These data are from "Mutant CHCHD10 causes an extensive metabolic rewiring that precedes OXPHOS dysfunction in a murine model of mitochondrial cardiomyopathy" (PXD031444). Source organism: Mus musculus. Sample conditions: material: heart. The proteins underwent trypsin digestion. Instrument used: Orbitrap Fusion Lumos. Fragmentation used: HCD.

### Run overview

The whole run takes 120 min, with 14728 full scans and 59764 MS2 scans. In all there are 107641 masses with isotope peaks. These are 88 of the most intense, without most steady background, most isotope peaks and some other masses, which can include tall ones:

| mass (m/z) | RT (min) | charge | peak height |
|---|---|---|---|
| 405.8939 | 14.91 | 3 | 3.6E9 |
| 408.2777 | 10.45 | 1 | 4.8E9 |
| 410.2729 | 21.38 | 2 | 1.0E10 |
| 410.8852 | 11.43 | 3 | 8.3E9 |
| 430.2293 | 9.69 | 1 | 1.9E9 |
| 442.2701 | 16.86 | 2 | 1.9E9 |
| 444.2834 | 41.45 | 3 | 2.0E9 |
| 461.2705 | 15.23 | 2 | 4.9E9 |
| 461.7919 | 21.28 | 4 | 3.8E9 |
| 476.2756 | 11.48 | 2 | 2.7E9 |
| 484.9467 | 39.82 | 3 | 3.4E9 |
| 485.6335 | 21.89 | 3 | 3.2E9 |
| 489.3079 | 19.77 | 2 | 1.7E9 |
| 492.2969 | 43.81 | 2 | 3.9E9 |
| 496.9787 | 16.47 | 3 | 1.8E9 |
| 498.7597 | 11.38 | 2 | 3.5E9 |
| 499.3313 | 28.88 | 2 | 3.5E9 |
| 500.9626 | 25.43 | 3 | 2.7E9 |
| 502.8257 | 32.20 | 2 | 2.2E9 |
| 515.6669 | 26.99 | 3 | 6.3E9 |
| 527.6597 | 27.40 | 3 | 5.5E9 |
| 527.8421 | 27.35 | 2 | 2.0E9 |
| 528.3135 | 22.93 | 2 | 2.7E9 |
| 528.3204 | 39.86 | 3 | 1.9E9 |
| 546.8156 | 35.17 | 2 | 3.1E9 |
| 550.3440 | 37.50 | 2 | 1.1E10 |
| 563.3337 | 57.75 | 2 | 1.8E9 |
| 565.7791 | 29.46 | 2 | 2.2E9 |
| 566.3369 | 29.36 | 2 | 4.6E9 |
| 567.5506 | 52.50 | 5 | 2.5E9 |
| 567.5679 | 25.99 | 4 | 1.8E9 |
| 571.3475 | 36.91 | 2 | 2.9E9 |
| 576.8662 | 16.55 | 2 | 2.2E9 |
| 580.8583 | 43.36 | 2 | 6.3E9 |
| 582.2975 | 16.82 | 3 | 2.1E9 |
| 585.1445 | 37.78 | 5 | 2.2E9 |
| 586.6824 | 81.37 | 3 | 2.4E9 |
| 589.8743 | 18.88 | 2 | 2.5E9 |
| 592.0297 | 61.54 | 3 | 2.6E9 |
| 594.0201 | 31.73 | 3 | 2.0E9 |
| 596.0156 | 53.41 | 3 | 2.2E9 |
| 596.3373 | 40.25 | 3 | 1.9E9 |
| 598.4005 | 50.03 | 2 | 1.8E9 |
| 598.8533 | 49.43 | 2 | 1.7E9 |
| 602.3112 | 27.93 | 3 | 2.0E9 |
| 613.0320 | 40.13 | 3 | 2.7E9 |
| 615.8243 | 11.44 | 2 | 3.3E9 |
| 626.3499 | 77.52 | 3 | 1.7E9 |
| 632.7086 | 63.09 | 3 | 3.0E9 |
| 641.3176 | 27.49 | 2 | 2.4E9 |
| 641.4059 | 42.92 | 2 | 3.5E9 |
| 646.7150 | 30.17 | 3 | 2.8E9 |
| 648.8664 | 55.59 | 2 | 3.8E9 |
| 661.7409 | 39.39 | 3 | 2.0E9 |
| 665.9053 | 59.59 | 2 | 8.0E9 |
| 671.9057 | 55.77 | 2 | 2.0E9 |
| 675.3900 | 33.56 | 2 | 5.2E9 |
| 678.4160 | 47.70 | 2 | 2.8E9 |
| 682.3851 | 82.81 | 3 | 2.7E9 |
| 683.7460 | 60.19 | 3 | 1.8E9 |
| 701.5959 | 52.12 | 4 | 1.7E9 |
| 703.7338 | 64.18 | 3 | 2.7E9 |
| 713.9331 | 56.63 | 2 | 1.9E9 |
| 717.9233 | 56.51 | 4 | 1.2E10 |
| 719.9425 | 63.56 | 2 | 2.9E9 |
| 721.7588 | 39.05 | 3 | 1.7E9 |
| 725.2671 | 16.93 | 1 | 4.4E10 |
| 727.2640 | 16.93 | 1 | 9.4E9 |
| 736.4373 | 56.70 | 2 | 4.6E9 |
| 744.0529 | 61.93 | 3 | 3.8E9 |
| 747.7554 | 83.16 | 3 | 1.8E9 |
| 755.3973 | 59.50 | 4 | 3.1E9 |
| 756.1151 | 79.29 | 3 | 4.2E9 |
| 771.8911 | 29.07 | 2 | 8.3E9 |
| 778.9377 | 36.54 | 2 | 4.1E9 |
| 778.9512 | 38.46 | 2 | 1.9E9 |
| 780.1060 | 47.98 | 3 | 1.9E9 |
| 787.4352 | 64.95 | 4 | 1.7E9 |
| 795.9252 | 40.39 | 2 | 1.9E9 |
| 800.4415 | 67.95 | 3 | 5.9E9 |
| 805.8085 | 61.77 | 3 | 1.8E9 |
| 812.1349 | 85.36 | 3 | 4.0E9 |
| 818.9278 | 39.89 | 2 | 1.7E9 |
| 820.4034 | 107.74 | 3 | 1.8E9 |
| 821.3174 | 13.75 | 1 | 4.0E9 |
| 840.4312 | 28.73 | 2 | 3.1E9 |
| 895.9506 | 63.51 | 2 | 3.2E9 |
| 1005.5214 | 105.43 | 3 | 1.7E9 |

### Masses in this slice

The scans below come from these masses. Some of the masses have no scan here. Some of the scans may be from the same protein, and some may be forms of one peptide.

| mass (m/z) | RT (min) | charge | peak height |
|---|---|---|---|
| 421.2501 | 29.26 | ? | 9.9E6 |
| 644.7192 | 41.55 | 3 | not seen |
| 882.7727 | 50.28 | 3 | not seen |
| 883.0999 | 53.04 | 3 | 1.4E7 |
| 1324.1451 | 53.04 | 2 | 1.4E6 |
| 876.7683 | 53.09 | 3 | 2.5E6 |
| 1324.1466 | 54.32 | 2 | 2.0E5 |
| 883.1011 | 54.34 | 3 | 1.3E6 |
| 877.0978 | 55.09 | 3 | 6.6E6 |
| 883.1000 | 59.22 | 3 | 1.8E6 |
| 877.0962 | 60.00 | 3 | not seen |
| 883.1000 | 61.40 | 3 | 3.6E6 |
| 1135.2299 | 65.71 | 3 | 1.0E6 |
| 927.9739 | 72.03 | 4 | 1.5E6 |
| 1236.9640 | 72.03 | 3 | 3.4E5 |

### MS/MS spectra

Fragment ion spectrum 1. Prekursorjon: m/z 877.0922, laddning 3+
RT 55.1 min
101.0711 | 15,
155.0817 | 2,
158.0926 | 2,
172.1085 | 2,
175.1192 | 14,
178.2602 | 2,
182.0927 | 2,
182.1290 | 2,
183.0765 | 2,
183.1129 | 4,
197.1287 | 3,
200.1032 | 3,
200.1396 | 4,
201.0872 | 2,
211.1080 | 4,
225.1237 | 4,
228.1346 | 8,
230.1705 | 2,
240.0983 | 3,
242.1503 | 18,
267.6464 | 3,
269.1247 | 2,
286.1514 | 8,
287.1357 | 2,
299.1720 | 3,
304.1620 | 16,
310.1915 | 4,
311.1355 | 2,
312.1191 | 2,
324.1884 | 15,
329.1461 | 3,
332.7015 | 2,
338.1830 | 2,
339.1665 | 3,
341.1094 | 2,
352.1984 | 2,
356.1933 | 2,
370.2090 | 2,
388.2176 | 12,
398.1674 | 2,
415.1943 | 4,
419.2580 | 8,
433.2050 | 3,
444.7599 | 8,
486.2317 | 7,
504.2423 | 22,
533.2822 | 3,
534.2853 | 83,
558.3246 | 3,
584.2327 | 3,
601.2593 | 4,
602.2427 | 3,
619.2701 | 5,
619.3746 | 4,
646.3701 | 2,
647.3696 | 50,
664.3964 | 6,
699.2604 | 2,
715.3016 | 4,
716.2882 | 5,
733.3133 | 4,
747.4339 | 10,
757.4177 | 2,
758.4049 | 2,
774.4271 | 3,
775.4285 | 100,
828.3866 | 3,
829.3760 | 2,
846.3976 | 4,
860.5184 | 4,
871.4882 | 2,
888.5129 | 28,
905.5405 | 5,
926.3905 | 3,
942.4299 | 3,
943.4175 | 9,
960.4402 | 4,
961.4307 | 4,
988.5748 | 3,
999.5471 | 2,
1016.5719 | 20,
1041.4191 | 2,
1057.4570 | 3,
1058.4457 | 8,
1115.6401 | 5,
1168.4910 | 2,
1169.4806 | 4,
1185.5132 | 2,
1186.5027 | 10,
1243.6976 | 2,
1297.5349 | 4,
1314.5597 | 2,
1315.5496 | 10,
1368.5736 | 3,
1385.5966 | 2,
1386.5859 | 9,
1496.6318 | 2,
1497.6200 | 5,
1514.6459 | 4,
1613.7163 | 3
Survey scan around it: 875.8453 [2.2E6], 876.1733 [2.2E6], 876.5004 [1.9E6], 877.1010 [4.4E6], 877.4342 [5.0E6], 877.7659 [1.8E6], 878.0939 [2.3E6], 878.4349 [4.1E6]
Matched peaks: no assignments
Peptide call: none found

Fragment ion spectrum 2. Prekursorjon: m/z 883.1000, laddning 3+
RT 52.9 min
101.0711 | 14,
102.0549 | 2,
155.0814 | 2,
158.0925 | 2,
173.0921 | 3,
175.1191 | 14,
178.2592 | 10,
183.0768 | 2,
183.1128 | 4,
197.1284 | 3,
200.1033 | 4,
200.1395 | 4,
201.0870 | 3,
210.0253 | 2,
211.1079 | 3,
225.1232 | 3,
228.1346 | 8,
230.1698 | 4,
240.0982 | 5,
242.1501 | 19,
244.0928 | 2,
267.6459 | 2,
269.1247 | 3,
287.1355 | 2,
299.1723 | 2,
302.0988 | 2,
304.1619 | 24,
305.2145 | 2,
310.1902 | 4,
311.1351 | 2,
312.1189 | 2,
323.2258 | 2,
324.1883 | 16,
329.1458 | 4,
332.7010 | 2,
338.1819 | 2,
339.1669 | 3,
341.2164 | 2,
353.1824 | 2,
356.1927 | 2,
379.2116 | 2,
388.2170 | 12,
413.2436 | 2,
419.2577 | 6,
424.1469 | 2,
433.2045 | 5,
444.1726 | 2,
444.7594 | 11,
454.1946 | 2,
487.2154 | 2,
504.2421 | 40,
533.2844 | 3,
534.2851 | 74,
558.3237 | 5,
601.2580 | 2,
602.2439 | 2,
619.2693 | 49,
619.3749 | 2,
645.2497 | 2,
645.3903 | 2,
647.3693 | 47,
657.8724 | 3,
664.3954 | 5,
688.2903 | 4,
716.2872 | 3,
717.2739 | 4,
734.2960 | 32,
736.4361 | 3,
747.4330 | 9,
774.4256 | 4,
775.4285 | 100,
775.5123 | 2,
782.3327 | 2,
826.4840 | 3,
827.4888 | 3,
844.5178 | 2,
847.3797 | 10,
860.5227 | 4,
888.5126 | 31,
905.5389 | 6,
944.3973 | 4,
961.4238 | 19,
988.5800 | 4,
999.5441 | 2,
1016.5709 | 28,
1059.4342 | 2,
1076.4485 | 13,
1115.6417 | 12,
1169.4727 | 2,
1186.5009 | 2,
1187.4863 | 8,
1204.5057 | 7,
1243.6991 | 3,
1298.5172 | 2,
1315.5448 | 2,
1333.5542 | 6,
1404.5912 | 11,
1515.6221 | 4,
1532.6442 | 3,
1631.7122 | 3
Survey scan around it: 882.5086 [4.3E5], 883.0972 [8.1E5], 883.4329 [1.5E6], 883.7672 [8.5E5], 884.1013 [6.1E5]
Matched peaks: 101.0711 imm Q, 102.0549 imm E, 158.0925 y1-17, 173.0921 internal-AE-28, 175.1191 y1, 183.0768 internal-AE-18, 200.1033 internal-QA, 200.1395 internal-QV-28, 201.0870 internal-AE, 228.1346 internal-QV, 242.1501 internal-LQ, 244.0928 internal-QD, 287.1355 y2-17, 299.1723 internal-VQA, 302.0988 internal-N[Deamidated]DA, 304.1619 y2, 305.2145 cleaved tag, 311.1351 internal-QAE-18, 329.1458 internal-QAE, 341.2164 internal-LQV, 356.1927 internal-QVQ, 419.2577 b1, 433.2045 y3, 444.1726 internal-AEQD, 487.2154 y4-17, 504.2421 y4, 534.2851 b2, 601.2580 y5-18, 602.2439 y5-17, 619.2693 y5, 619.3749 a3, 647.3693 b3, 716.2872 y6-18, 717.2739 y6-17, 734.2960 y6, 747.4330 a4, 775.4285 b4, 847.3797 y7, 860.5227 a5, 888.5126 b5, 944.3973 y8-17, 961.4238 y8, 988.5800 a6, 999.5441 b6-17, 1016.5709 b6, 1076.4485 y9, 1115.6417 b7, 1186.5009 y10-18, 1187.4863 y10-17, 1204.5057 y10, 1243.6991 b8, 1315.5448 y11-18, 1333.5542 y11, 1404.5912 y12, 1515.6221 y13-17, 1532.6442 y13, 1631.7122 y14
Peptide call: [TMTpro]-NDLQLQVQAEQDNLN[Deamidated]DAEER
Probability: 0.99
Protein: Myosin-6 (Myh6, Q02566)

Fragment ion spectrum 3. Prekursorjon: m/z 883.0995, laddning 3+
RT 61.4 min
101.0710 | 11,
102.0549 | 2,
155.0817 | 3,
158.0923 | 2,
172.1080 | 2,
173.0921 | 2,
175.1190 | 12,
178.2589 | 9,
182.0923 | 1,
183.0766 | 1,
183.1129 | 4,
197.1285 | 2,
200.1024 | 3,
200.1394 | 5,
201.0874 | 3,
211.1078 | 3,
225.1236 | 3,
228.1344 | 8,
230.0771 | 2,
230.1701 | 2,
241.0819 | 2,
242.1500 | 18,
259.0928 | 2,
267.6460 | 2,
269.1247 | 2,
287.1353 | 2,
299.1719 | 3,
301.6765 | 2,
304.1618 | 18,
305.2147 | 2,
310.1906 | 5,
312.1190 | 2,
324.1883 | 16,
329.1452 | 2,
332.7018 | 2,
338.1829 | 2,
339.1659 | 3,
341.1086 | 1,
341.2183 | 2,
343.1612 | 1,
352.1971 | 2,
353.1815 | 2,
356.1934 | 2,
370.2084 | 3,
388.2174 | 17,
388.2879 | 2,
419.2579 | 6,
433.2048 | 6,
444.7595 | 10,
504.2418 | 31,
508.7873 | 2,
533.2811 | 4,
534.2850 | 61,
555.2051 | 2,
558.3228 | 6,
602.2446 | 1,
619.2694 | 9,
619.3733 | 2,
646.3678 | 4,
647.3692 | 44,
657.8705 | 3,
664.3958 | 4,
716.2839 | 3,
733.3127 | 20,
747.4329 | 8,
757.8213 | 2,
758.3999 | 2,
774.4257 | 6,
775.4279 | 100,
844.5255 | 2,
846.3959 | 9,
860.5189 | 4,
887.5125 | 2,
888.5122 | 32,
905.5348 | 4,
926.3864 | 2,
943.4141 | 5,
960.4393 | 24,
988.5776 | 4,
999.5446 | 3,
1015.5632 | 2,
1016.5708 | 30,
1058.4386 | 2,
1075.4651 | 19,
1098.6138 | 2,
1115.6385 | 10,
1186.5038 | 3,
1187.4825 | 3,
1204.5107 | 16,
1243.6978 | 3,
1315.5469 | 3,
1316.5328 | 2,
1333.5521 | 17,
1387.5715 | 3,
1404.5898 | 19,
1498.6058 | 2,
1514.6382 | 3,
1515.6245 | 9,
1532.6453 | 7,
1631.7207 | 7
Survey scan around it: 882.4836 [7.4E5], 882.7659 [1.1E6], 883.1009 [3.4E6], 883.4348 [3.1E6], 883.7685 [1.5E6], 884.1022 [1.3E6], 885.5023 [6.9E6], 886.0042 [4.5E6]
Same precursor as scan 2, but 9 min later. A modification may sit on another residue here, which would move the fragments between the two sites. Recurring here: scan 2's y3, y4, y5, y10, y11, y12, y13 and y14.
Matched peaks: 101.0710 imm Q, 102.0549 imm E, 158.0923 y1-17, 172.1080 internal-QA-28, 173.0921 internal-AE-28, 175.1190 y1, 183.0766 internal-AE-18, 200.1024 internal-QA, 200.1394 internal-QV-28, 201.0874 internal-AE, 228.1344 internal-QV, 230.0771 internal-DN, 241.0819 internal-EQ[Deamidated]-18, 242.1500 internal-LQ, 259.0928 internal-EQ[Deamidated], 287.1353 y2-17, 299.1719 internal-VQA, 304.1618 y2, 305.2147 cleaved tag, 329.1452 internal-QAE, 341.2183 internal-LQV, 343.1612 internal-DNL, 356.1934 internal-QVQ, 370.2084 internal-QLQ, 419.2579 b1, 433.2048 y3, 504.2418 y4, 534.2850 b2, 602.2446 y5-17, 619.2694 y5, 619.3733 a3, 647.3692 b3, 716.2839 y6-17, 733.3127 y6, 747.4329 a4, 757.8213 y13-18^2, 758.3999 b4-17, 775.4279 b4, 846.3959 y7, 860.5189 a5, 888.5122 b5, 943.4141 y8-17, 960.4393 y8, 988.5776 a6, 999.5446 b6-17, 1016.5708 b6, 1058.4386 y9-17, 1075.4651 y9, 1098.6138 b7-17, 1115.6385 b7, 1186.5038 y10-18, 1187.4825 y10-17, 1204.5107 y10, 1243.6978 b8, 1315.5469 y11-18, 1316.5328 y11-17, 1333.5521 y11, 1387.5715 y12-17, 1404.5898 y12, 1514.6382 y13-18, 1515.6245 y13-17, 1532.6453 y13, 1631.7207 y14
Peptide call: [TMTpro]-NDLQLQVQAEQ[Deamidated]DNLNDAEER
Probability: 0.99
Protein: Myosin-6 (Myh6, Q02566)

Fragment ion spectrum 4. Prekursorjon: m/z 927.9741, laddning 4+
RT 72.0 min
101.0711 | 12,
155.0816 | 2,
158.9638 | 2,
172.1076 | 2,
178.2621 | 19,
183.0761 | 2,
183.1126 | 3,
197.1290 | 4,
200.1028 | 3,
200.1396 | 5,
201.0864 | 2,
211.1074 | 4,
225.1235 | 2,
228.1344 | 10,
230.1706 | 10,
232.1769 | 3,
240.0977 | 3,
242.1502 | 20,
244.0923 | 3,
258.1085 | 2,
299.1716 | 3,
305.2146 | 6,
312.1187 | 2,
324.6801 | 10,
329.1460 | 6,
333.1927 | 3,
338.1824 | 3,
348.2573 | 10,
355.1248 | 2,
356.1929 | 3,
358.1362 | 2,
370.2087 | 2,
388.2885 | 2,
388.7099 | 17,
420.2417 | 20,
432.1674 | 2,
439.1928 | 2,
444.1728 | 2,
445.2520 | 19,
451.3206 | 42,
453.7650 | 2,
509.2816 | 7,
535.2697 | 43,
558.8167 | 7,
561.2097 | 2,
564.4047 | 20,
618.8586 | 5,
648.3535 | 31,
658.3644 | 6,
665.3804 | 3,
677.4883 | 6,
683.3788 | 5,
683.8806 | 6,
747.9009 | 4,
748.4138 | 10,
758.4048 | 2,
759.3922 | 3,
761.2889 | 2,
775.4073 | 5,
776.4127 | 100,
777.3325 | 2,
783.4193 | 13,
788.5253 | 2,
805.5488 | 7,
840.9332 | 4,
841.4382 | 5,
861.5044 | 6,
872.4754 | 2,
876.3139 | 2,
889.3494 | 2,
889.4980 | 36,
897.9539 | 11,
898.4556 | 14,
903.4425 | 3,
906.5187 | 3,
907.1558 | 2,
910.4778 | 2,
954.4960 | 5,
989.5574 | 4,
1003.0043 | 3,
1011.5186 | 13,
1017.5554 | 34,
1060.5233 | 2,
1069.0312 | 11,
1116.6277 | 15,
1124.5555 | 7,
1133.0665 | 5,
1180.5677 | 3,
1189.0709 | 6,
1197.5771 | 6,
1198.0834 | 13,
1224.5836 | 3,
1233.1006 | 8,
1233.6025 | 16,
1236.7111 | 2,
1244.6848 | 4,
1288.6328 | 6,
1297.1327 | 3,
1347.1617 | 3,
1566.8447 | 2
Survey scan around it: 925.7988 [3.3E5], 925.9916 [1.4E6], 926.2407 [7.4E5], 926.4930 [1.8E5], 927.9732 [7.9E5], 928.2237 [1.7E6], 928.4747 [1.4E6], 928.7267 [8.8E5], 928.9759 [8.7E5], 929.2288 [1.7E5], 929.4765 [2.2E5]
Matched peaks: 101.0711 imm Q, 172.1076 internal-QA-28, 183.0761 internal-AE-18, 200.1028 internal-QA, 200.1396 internal-QV-28, 201.0864 internal-AE, 228.1344 internal-QV, 240.0977 internal-EQ-18, 242.1502 internal-LQ, 244.0923 internal-QD, 258.1085 internal-EQ, 299.1716 internal-VQA, 305.2146 cleaved tag, 329.1460 internal-QAE, 356.1929 internal-QVQ, 358.1362 internal-QDN, 370.2087 internal-QLQ, 420.2417 b1, 432.1674 internal-RC[Carbamidomethyl]D, 444.1728 internal-AEQD, 451.3206 y1, 535.2697 b2, 561.2097 internal-ERC[Carbamidomethyl]D, 564.4047 y2, 618.8586 y7^2, 648.3535 b3, 677.4883 y3, 683.3788 y8^2, 683.8806 y8^2 iso1, 747.9009 y9^2, 748.4138 a4, 758.4048 b4-18, 759.3922 b4-17, 776.4127 b4, 783.4193 y10^2, 788.5253 y4-17, 805.5488 y4, 840.9332 y11^2, 841.4382 y11^2 iso1, 861.5044 a5, 872.4754 b5-17, 889.4980 b5, 897.9539 y12^2, 898.4556 y12^2 iso1, 954.4960 y13^2, 989.5574 a6, 1003.0043 y14-17^2, 1011.5186 y14^2, 1017.5554 b6, 1060.5233 y15-17^2, 1069.0312 y15^2, 1116.6277 b7, 1124.5555 y16-17^2, 1133.0665 y16^2, 1189.0709 y17-17^2, 1197.5771 y17^2, 1198.0834 y17^2 iso1, 1224.5836 y18-17^2, 1233.1006 y18^2, 1233.6025 y18^2 iso1, 1236.7111 y7, 1244.6848 b8, 1297.1327 y19^2
Peptide call: [TMTpro]-N[Deamidated]DLQLQVQAEQDNLNDAEERC[Carbamidomethyl]DQLIK[TMTpro]
Probability: 0.99
Protein: Myosin-6 (Myh6, Q02566)

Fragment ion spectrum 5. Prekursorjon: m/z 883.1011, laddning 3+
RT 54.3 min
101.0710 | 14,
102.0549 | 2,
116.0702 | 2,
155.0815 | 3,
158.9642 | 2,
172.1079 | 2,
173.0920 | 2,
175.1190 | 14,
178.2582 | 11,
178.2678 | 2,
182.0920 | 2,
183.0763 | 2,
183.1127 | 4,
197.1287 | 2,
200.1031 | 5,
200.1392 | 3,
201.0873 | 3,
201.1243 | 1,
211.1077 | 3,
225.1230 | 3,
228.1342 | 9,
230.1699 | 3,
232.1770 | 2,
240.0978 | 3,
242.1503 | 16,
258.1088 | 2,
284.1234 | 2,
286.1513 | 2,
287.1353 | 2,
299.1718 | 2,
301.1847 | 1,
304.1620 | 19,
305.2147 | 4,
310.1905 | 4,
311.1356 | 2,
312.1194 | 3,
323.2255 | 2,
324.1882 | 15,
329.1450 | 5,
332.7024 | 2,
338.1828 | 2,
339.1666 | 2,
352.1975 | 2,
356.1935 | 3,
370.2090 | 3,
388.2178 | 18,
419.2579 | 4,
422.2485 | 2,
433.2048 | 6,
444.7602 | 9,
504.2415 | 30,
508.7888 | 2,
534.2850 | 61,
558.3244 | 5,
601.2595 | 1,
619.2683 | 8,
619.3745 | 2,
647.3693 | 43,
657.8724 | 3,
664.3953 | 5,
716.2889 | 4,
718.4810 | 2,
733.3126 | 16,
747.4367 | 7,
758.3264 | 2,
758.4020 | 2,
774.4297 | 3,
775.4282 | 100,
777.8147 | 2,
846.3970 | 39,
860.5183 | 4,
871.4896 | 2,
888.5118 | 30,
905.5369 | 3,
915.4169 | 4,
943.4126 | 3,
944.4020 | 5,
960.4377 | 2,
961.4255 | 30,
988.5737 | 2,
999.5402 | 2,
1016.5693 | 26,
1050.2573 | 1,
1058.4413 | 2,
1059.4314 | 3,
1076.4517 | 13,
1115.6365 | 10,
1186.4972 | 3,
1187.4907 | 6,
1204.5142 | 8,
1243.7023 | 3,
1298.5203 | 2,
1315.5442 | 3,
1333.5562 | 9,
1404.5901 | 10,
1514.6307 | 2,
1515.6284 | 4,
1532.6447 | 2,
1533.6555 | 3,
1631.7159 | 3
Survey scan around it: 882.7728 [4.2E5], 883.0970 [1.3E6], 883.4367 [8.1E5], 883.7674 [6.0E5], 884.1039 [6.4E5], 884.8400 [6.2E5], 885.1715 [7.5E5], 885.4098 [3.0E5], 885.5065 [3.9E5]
The same precursor as scan 2. A modification may sit on another residue here, which would move the fragments between the two sites. The peaks in common include scan 2's y5, y8, y9, y10, y11, y12, y13 and y14.
Matched peaks: 101.0710 imm Q, 102.0549 imm E, 172.1079 internal-QA-28, 173.0920 internal-AE-28, 175.1190 y1, 183.0763 internal-AE-18, 200.1031 internal-QA, 200.1392 internal-QV-28, 201.0873 internal-AE, 228.1342 internal-QV, 240.0978 internal-EQ-18, 242.1503 internal-LQ, 258.1088 internal-EQ, 286.1513 y2-18, 287.1353 y2-17, 299.1718 internal-VQA, 304.1620 y2, 305.2147 cleaved tag, 311.1356 internal-QAE-18, 329.1450 internal-QAE, 356.1935 internal-QVQ, 370.2090 internal-QLQ, 419.2579 b1, 433.2048 y3, 504.2415 y4, 534.2850 b2, 601.2595 y5-18, 619.2683 y5, 619.3745 a3, 647.3693 b3, 716.2889 y6-17, 733.3126 y6, 747.4367 a4, 758.4020 b4-17, 775.4282 b4, 846.3970 y7, 860.5183 a5, 871.4896 b5-17, 888.5118 b5, 943.4126 y8-18, 944.4020 y8-17, 961.4255 y8, 988.5737 a6, 999.5402 b6-17, 1016.5693 b6, 1058.4413 y9-18, 1059.4314 y9-17, 1076.4517 y9, 1115.6365 b7, 1186.4972 y10-18, 1187.4907 y10-17, 1204.5142 y10, 1243.7023 b8, 1315.5442 y11-18, 1333.5562 y11, 1404.5901 y12, 1514.6307 y13-18, 1515.6284 y13-17, 1532.6447 y13, 1533.6555 y13 iso1, 1631.7159 y14
Peptide call: [TMTpro]-NDLQLQVQAEQDN[Deamidated]LNDAEER
Probability: 0.99
Protein: Myosin-6 (Myh6, Q02566)

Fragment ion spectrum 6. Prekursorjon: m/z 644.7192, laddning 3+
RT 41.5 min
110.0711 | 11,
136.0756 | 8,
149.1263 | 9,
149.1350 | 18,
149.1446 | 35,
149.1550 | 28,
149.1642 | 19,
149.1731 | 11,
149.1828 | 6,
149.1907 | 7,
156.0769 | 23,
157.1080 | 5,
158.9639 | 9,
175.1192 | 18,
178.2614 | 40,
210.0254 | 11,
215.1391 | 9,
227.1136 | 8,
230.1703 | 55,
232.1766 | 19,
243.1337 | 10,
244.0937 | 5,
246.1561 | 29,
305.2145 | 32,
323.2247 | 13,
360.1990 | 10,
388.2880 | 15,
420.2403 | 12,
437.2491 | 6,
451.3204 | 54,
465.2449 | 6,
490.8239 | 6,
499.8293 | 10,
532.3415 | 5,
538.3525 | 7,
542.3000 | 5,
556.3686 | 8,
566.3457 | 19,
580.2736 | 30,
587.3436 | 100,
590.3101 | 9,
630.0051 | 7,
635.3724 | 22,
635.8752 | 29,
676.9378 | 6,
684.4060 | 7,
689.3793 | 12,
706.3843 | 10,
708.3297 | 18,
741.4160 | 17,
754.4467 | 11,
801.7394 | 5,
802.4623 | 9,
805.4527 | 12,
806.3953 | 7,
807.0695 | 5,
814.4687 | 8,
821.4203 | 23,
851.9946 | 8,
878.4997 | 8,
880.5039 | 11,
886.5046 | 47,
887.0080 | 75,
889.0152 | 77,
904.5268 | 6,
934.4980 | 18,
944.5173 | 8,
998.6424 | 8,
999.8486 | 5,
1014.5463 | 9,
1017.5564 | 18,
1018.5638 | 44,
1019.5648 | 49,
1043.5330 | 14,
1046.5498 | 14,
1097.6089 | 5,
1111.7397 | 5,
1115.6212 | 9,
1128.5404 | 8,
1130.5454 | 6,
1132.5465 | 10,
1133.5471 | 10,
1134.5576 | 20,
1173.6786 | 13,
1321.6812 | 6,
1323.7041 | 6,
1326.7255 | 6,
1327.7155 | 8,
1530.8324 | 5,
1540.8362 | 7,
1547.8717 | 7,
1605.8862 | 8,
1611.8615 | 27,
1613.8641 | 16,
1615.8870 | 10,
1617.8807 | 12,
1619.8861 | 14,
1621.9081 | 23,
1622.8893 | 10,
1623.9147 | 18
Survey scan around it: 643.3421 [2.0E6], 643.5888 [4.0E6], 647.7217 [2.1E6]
Matched peaks: 305.2145 cleaved tag, 437.2491 a1, 451.3204 y1, 465.2449 b1, 499.8293 y3^2, 556.3686 y4^2, 566.3457 y2, 580.2736 b2, 676.9378 y6^2, 708.3297 b3, 741.4160 b7^2, 821.4203 b4, 934.4980 b5, 998.6424 y3, 1111.7397 y4
Peptide call: [TMTpro]-C[Carbamidomethyl]DQLIK[TMTpro]N[Deamidated]K[TMTpro]
Probability: 0.90
Protein: Myosin-6 (Myh6, Q02566) (or a close relative)

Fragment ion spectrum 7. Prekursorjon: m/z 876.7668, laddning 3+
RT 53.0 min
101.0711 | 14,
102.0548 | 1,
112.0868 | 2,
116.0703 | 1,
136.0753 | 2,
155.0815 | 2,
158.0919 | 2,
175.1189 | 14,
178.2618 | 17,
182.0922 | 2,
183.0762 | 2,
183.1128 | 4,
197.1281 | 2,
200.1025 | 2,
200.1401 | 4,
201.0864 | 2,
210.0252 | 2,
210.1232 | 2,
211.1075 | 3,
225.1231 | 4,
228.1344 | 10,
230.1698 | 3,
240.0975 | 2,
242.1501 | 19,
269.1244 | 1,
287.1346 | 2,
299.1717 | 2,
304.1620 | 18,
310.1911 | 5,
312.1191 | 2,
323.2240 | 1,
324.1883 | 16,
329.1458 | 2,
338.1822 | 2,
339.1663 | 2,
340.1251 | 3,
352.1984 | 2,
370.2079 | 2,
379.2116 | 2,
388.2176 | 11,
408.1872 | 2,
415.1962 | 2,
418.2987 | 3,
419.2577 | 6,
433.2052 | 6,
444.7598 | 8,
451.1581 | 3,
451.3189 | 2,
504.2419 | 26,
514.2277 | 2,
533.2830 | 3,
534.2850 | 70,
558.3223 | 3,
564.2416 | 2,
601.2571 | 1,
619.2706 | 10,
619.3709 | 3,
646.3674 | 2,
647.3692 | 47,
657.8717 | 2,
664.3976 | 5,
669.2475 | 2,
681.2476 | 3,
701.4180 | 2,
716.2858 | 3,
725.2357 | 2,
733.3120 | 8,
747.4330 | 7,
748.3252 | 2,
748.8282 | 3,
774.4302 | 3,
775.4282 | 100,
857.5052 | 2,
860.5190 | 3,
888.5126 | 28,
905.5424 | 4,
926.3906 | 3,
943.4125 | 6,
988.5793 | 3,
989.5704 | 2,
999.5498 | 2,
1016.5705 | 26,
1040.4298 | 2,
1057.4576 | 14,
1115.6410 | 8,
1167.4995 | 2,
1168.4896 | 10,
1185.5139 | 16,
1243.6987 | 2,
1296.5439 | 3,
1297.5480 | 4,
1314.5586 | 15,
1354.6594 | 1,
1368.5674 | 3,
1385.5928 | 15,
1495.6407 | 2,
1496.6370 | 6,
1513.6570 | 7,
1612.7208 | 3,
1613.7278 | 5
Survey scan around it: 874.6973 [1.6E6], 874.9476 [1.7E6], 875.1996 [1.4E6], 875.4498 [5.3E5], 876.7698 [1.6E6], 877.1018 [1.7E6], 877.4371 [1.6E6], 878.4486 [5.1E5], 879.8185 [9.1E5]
Against scan 3, the neutral mass is about 19.00 Da lighter. The peaks in common include that scan's b7, b8, y1, y2, y3, y4, y5 and y6. Moved by the same mass: scan 3's y10 to 1185.5139, y11 to 1314.5586, y12 to 1385.5928, y13 to 1513.6570, y14 to 1612.7208.
Matched peaks: 101.0711 imm Q, 102.0548 imm E, 112.0868 imm R-17, 158.0919 y1-17, 175.1189 y1, 183.0762 internal-AE-18, 200.1025 internal-QA, 200.1401 internal-QV-28, 201.0864 internal-AE, 228.1344 internal-QV, 242.1501 internal-LQ, 287.1346 y2-17, 299.1717 internal-VQA, 304.1620 y2, 329.1458 internal-QAE, 340.1251 internal-QD[Dehydrated]N, 370.2079 internal-QLQ, 415.1962 y3-18, 419.2577 b1, 433.2052 y3, 504.2419 y4, 534.2850 b2, 601.2571 y5-18, 619.2706 y5, 619.3709 a3, 647.3692 b3, 716.2858 y6-17, 733.3120 y6, 747.4330 a4, 748.3252 y13-18^2, 775.4282 b4, 860.5190 a5, 888.5126 b5, 943.4125 y8-17, 988.5793 a6, 999.5498 b6-17, 1016.5705 b6, 1040.4298 y9-17, 1057.4576 y9, 1115.6410 b7, 1167.4995 y10-18, 1168.4896 y10-17, 1185.5139 y10, 1243.6987 b8, 1296.5439 y11-18, 1297.5480 y11-18 iso1, 1314.5586 y11, 1368.5674 y12-17, 1385.5928 y12, 1495.6407 y13-18, 1496.6370 y13-17, 1513.6570 y13, 1612.7208 y14, 1613.7278 y14 iso1
Peptide call: [TMTpro]-NDLQLQVQAEQD[Dehydrated]NLNDAEER
Probability: 0.90
Protein: Myosin-6 (Myh6, Q02566)

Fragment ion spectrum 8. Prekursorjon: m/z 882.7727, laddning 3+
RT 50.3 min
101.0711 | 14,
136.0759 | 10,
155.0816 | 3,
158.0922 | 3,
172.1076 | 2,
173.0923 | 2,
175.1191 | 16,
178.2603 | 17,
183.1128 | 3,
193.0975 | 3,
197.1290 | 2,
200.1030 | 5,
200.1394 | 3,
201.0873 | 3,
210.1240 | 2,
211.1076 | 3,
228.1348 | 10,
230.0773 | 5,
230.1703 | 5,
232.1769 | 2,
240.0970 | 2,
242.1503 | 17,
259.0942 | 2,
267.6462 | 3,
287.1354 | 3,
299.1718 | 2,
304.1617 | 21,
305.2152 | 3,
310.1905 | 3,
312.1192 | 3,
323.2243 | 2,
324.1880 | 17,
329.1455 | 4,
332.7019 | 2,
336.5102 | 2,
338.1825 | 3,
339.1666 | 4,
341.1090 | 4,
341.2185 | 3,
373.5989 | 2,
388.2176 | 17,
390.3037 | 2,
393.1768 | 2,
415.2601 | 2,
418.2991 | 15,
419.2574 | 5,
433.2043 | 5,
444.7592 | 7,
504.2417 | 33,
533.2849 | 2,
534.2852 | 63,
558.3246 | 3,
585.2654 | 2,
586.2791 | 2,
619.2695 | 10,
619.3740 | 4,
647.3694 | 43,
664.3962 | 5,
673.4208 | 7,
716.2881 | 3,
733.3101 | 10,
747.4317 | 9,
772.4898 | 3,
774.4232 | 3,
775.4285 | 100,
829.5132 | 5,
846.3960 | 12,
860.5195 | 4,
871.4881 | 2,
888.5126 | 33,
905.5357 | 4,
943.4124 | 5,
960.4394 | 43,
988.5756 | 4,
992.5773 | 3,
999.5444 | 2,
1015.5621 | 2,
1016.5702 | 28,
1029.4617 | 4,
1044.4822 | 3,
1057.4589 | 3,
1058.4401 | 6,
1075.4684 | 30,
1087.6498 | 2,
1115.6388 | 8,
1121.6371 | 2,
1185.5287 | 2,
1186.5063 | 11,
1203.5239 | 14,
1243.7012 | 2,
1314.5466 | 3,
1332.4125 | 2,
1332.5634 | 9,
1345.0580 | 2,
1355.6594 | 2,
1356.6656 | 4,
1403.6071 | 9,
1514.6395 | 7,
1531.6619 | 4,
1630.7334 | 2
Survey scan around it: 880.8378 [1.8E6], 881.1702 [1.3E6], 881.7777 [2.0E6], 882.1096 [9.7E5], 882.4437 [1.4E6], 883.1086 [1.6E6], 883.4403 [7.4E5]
Compared with scan 3, this peptide measures about 0.98 Da lighter. Recurring here: that scan's y2, y3, y4, y5, y6, y7, y8 and y9. Moved by the same mass: scan 3's y10 to 1203.5239, y11 to 1332.5634, y12 to 1403.6071, y13 to 1531.6619, y14 to 1630.7334.
Matched peaks: 101.0711 imm Q, 158.0922 y1-17, 172.1076 internal-QA-28, 173.0923 internal-AE-28, 175.1191 y1, 200.1030 internal-QA, 200.1394 internal-QV-28, 201.0873 internal-AE, 228.1348 internal-QV, 230.0773 internal-DN, 242.1503 internal-LQ, 259.0942 internal-EE, 287.1354 y2-17, 299.1718 internal-VQA, 304.1617 y2, 305.2152 cleaved tag, 329.1455 internal-QAE, 341.2185 internal-LQV, 419.2574 b1, 433.2043 y3, 504.2417 y4, 534.2852 b2, 619.2695 y5, 619.3740 a3, 647.3694 b3, 716.2881 y6-17, 733.3101 y6, 747.4317 a4, 775.4285 b4, 846.3960 y7, 860.5195 a5, 871.4881 b5-17, 888.5126 b5, 943.4124 y8-17, 960.4394 y8, 988.5756 a6, 999.5444 b6-17, 1016.5702 b6, 1057.4589 y9-18, 1058.4401 y9-17, 1075.4684 y9, 1087.6498 a7, 1115.6388 b7, 1186.5063 y10-17, 1203.5239 y10, 1243.7012 b8, 1314.5466 y11-18, 1332.5634 y11, 1403.6071 y12, 1514.6395 y13-17, 1531.6619 y13, 1630.7334 y14
Peptide call: [TMTpro]-NDLQLQVQAEQDNLNDAEER
Probability: 0.99
Protein: Myosin-6 (Myh6, Q02566)

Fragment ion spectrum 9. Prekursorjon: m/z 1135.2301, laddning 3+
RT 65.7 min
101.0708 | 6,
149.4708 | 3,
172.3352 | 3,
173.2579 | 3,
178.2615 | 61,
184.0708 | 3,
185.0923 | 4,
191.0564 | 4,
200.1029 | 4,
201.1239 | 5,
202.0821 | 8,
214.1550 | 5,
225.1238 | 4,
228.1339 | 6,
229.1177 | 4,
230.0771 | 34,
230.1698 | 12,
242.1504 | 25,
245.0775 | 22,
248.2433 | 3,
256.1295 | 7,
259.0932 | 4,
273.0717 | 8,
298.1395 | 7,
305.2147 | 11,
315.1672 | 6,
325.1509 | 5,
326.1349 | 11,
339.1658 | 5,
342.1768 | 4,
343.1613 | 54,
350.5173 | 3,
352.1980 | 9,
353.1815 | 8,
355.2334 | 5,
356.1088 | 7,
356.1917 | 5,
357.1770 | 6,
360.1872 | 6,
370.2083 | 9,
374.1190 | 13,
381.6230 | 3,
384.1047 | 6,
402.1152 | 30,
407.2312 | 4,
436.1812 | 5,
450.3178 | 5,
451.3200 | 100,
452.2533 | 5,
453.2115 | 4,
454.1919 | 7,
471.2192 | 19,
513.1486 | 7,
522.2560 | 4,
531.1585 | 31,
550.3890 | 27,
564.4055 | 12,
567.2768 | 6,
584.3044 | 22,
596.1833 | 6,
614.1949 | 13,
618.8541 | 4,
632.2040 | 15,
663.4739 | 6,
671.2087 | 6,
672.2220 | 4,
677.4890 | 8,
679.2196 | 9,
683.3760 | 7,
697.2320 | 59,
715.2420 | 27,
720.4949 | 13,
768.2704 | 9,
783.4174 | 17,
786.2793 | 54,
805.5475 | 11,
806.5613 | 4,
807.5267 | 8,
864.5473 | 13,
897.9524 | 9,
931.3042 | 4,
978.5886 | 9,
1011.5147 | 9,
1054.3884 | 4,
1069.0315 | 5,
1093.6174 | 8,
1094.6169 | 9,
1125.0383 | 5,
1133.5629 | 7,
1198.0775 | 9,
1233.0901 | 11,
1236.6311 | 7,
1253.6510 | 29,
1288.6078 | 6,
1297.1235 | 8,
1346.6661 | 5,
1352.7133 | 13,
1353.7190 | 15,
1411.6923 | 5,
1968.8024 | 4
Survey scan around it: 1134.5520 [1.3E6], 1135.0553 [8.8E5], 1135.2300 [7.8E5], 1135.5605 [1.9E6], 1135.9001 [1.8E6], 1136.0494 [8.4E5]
Relative to scan 4, the neutral mass is about 305.20 Da lighter. Recurring here: that scan's y7^2, y8^2, y10^2, y12^2, y14^2, y15^2, y18^2 and y19^2. Moved by the same mass: that scan's b2 to 230.0771, b3 to 343.1613, b4 to 471.2192, b5 to 584.3044.
Matched peaks: 101.0708 imm Q, 202.0821 a2, 230.0771 b2, 305.2147 cleaved tag, 315.1672 a3, 325.1509 b3-18, 326.1349 b3-17, 342.1768 internal-NLN, 343.1613 b3, 355.2334 internal-LQL, 356.1917 internal-QVQ, 357.1770 internal-DLQ, 370.2083 internal-QLQ, 451.3200 y1, 453.2115 b4-18, 454.1919 b4-17, 471.2192 b4, 564.4055 y2, 567.2768 b5-17, 584.3044 b5, 618.8541 y7^2, 677.4890 y3, 683.3760 y8^2, 783.4174 y10^2, 805.5475 y4, 897.9524 y12^2, 1011.5147 y14^2, 1069.0315 y15^2, 1233.0901 y18^2, 1288.6078 y19-17^2, 1297.1235 y19^2, 1346.6661 y20^2
Peptide call: NDLQLQVQAEQDNLNDAEERC[Carbamidomethyl]DQLIK[TMTpro]
Probability: 0.99
Protein: Myosin-6 (Myh6, Q02566)

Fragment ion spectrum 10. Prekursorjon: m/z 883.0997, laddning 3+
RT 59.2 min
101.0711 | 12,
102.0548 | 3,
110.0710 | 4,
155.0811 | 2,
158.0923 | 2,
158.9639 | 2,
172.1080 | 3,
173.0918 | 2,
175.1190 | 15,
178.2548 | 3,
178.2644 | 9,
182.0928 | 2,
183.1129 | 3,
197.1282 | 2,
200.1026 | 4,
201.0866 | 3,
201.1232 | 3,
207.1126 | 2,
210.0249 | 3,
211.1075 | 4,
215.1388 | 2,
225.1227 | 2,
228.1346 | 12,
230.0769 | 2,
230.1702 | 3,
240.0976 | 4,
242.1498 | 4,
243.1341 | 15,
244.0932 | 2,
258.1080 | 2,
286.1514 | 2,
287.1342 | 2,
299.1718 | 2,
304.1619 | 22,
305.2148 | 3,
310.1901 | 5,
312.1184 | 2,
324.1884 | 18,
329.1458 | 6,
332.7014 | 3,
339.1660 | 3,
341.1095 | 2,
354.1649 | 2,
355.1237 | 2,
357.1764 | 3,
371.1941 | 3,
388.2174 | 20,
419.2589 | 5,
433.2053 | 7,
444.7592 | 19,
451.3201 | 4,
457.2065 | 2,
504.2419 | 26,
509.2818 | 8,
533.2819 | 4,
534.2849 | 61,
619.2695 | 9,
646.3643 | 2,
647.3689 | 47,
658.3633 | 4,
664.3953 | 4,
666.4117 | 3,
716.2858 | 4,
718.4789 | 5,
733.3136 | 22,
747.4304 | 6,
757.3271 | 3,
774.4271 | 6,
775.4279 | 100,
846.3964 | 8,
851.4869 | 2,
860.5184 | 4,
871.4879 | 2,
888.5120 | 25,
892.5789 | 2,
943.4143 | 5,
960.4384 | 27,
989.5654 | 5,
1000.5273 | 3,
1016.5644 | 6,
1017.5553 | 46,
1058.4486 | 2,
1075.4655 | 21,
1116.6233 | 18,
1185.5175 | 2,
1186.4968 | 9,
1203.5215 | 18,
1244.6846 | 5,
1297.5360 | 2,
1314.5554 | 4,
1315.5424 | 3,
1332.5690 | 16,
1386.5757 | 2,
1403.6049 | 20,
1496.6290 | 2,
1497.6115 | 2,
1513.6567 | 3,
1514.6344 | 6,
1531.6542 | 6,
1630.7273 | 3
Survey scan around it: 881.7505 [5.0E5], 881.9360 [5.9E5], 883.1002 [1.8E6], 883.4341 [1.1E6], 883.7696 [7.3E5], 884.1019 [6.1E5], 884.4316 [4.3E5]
Same precursor as scan 3, but 2 min earlier. A modification may sit on another residue here, which would move the fragments between the two sites. Recurring here: scan 3's y2, y3, y4, y5, y6, y7, y8 and y9.
Matched peaks: 101.0711 imm Q, 102.0548 imm E, 158.0923 y1-17, 172.1080 internal-QA-28, 173.0918 internal-AE-28, 175.1190 y1, 200.1026 internal-QA, 201.0866 internal-AE, 215.1388 internal-LQ[Deamidated]-28, 228.1346 internal-VQ, 230.0769 internal-DN, 240.0976 internal-EQ-18, 242.1498 internal-LQ, 243.1341 internal-LQ[Deamidated], 244.0932 internal-QD, 258.1080 internal-EQ, 286.1514 y2-18, 287.1342 y2-17, 299.1718 internal-VQA, 304.1619 y2, 305.2148 cleaved tag, 329.1458 internal-QAE, 357.1764 internal-DLQ, 371.1941 internal-QLQ[Deamidated], 419.2589 b1, 433.2053 y3, 457.2065 internal-QAEQ, 504.2419 y4, 534.2849 b2, 619.2695 y5, 647.3689 b3, 716.2858 y6-17, 733.3136 y6, 747.4304 a4, 757.3271 y13-18^2, 775.4279 b4, 846.3964 y7, 860.5184 a5, 871.4879 b5-17, 888.5120 b5, 943.4143 y8-17, 960.4384 y8, 989.5654 a6, 1000.5273 b6-17, 1017.5553 b6, 1058.4486 y9-17, 1075.4655 y9, 1116.6233 b7, 1185.5175 y10-18, 1186.4968 y10-17, 1203.5215 y10, 1244.6846 b8, 1314.5554 y11-18, 1315.5424 y11-17, 1332.5690 y11, 1386.5757 y12-17, 1403.6049 y12, 1513.6567 y13-18, 1514.6344 y13-17, 1531.6542 y13, 1630.7273 y14
Peptide call: [TMTpro]-NDLQLQ[Deamidated]VQAEQDNLNDAEER
Probability: 0.99
Protein: Myosin-6 (Myh6, Q02566)

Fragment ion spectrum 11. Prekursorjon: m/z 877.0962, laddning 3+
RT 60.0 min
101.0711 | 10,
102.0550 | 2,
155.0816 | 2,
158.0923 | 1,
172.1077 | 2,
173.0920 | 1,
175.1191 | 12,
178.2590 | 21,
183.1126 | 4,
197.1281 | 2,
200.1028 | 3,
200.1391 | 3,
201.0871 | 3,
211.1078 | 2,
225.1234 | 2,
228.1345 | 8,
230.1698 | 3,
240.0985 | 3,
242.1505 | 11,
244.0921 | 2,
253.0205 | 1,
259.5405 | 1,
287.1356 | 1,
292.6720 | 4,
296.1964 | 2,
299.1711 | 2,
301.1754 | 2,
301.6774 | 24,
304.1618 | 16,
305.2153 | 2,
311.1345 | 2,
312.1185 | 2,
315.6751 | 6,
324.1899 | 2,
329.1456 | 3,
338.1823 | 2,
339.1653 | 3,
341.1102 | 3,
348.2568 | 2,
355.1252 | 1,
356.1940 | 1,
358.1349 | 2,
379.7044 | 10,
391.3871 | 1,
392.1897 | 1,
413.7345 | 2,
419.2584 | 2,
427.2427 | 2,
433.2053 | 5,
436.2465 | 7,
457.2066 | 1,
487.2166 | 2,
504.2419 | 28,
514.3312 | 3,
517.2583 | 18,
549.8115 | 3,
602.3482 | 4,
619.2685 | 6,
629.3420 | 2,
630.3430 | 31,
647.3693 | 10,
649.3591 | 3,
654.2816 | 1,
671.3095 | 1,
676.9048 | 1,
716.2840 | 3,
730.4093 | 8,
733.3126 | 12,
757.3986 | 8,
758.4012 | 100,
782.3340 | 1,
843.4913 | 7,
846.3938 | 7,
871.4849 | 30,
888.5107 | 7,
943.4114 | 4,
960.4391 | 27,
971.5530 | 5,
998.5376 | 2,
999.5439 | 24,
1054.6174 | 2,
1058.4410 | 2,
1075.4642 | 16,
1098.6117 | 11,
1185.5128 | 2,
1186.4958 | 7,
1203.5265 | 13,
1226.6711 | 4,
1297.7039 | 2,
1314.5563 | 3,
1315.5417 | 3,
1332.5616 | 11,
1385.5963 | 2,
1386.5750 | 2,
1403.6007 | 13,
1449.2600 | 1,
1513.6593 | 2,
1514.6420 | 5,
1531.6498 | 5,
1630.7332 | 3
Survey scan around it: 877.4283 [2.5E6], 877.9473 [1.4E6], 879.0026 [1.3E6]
Matched peaks: no assignments
Peptide call: none found

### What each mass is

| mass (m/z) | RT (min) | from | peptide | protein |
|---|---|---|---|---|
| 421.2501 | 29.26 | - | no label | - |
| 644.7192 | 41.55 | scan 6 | [TMTpro]-C[Carbamidomethyl]DQLIK[TMTpro]N[Deamidated]K[TMTpro] | Myh6 (or a close relative) |
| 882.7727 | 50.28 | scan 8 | [TMTpro]-NDLQLQVQAEQDNLNDAEER | Myh6 |
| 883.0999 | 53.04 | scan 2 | [TMTpro]-NDLQLQVQAEQDNLN[Deamidated]DAEER | Myh6 |
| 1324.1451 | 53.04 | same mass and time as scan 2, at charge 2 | [TMTpro]-NDLQLQVQAEQDNLN[Deamidated]DAEER | Myh6 |
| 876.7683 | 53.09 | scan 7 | [TMTpro]-NDLQLQVQAEQD[Dehydrated]NLNDAEER | Myh6 |
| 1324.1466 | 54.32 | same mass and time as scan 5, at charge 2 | [TMTpro]-NDLQLQVQAEQDN[Deamidated]LNDAEER | Myh6 |
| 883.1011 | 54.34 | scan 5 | [TMTpro]-NDLQLQVQAEQDN[Deamidated]LNDAEER | Myh6 |
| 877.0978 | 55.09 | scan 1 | no label | - |
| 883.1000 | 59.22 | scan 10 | [TMTpro]-NDLQLQ[Deamidated]VQAEQDNLNDAEER | Myh6 |
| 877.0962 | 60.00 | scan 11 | no label | - |
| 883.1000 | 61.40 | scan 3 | [TMTpro]-NDLQLQVQAEQ[Deamidated]DNLNDAEER | Myh6 |
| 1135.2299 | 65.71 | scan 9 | NDLQLQVQAEQDNLNDAEERC[Carbamidomethyl]DQLIK[TMTpro] | Myh6 |
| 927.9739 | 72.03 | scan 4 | [TMTpro]-N[Deamidated]DLQLQVQAEQDNLNDAEERC[Carbamidomethyl]DQLIK[TMTpro] | Myh6 |
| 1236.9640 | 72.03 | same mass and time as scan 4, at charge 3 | [TMTpro]-N[Deamidated]DLQLQVQAEQDNLNDAEERC[Carbamidomethyl]DQLIK[TMTpro] | Myh6 |

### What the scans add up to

- Scans 2, 3, 4, 5, 6, 7, 8, 9 and 10: 3 peptides of Myosin-6 (Myh6, Q02566). These scans cover residues 887-914 of its 1938 residues. 1 of the peptides could also come from a close relative.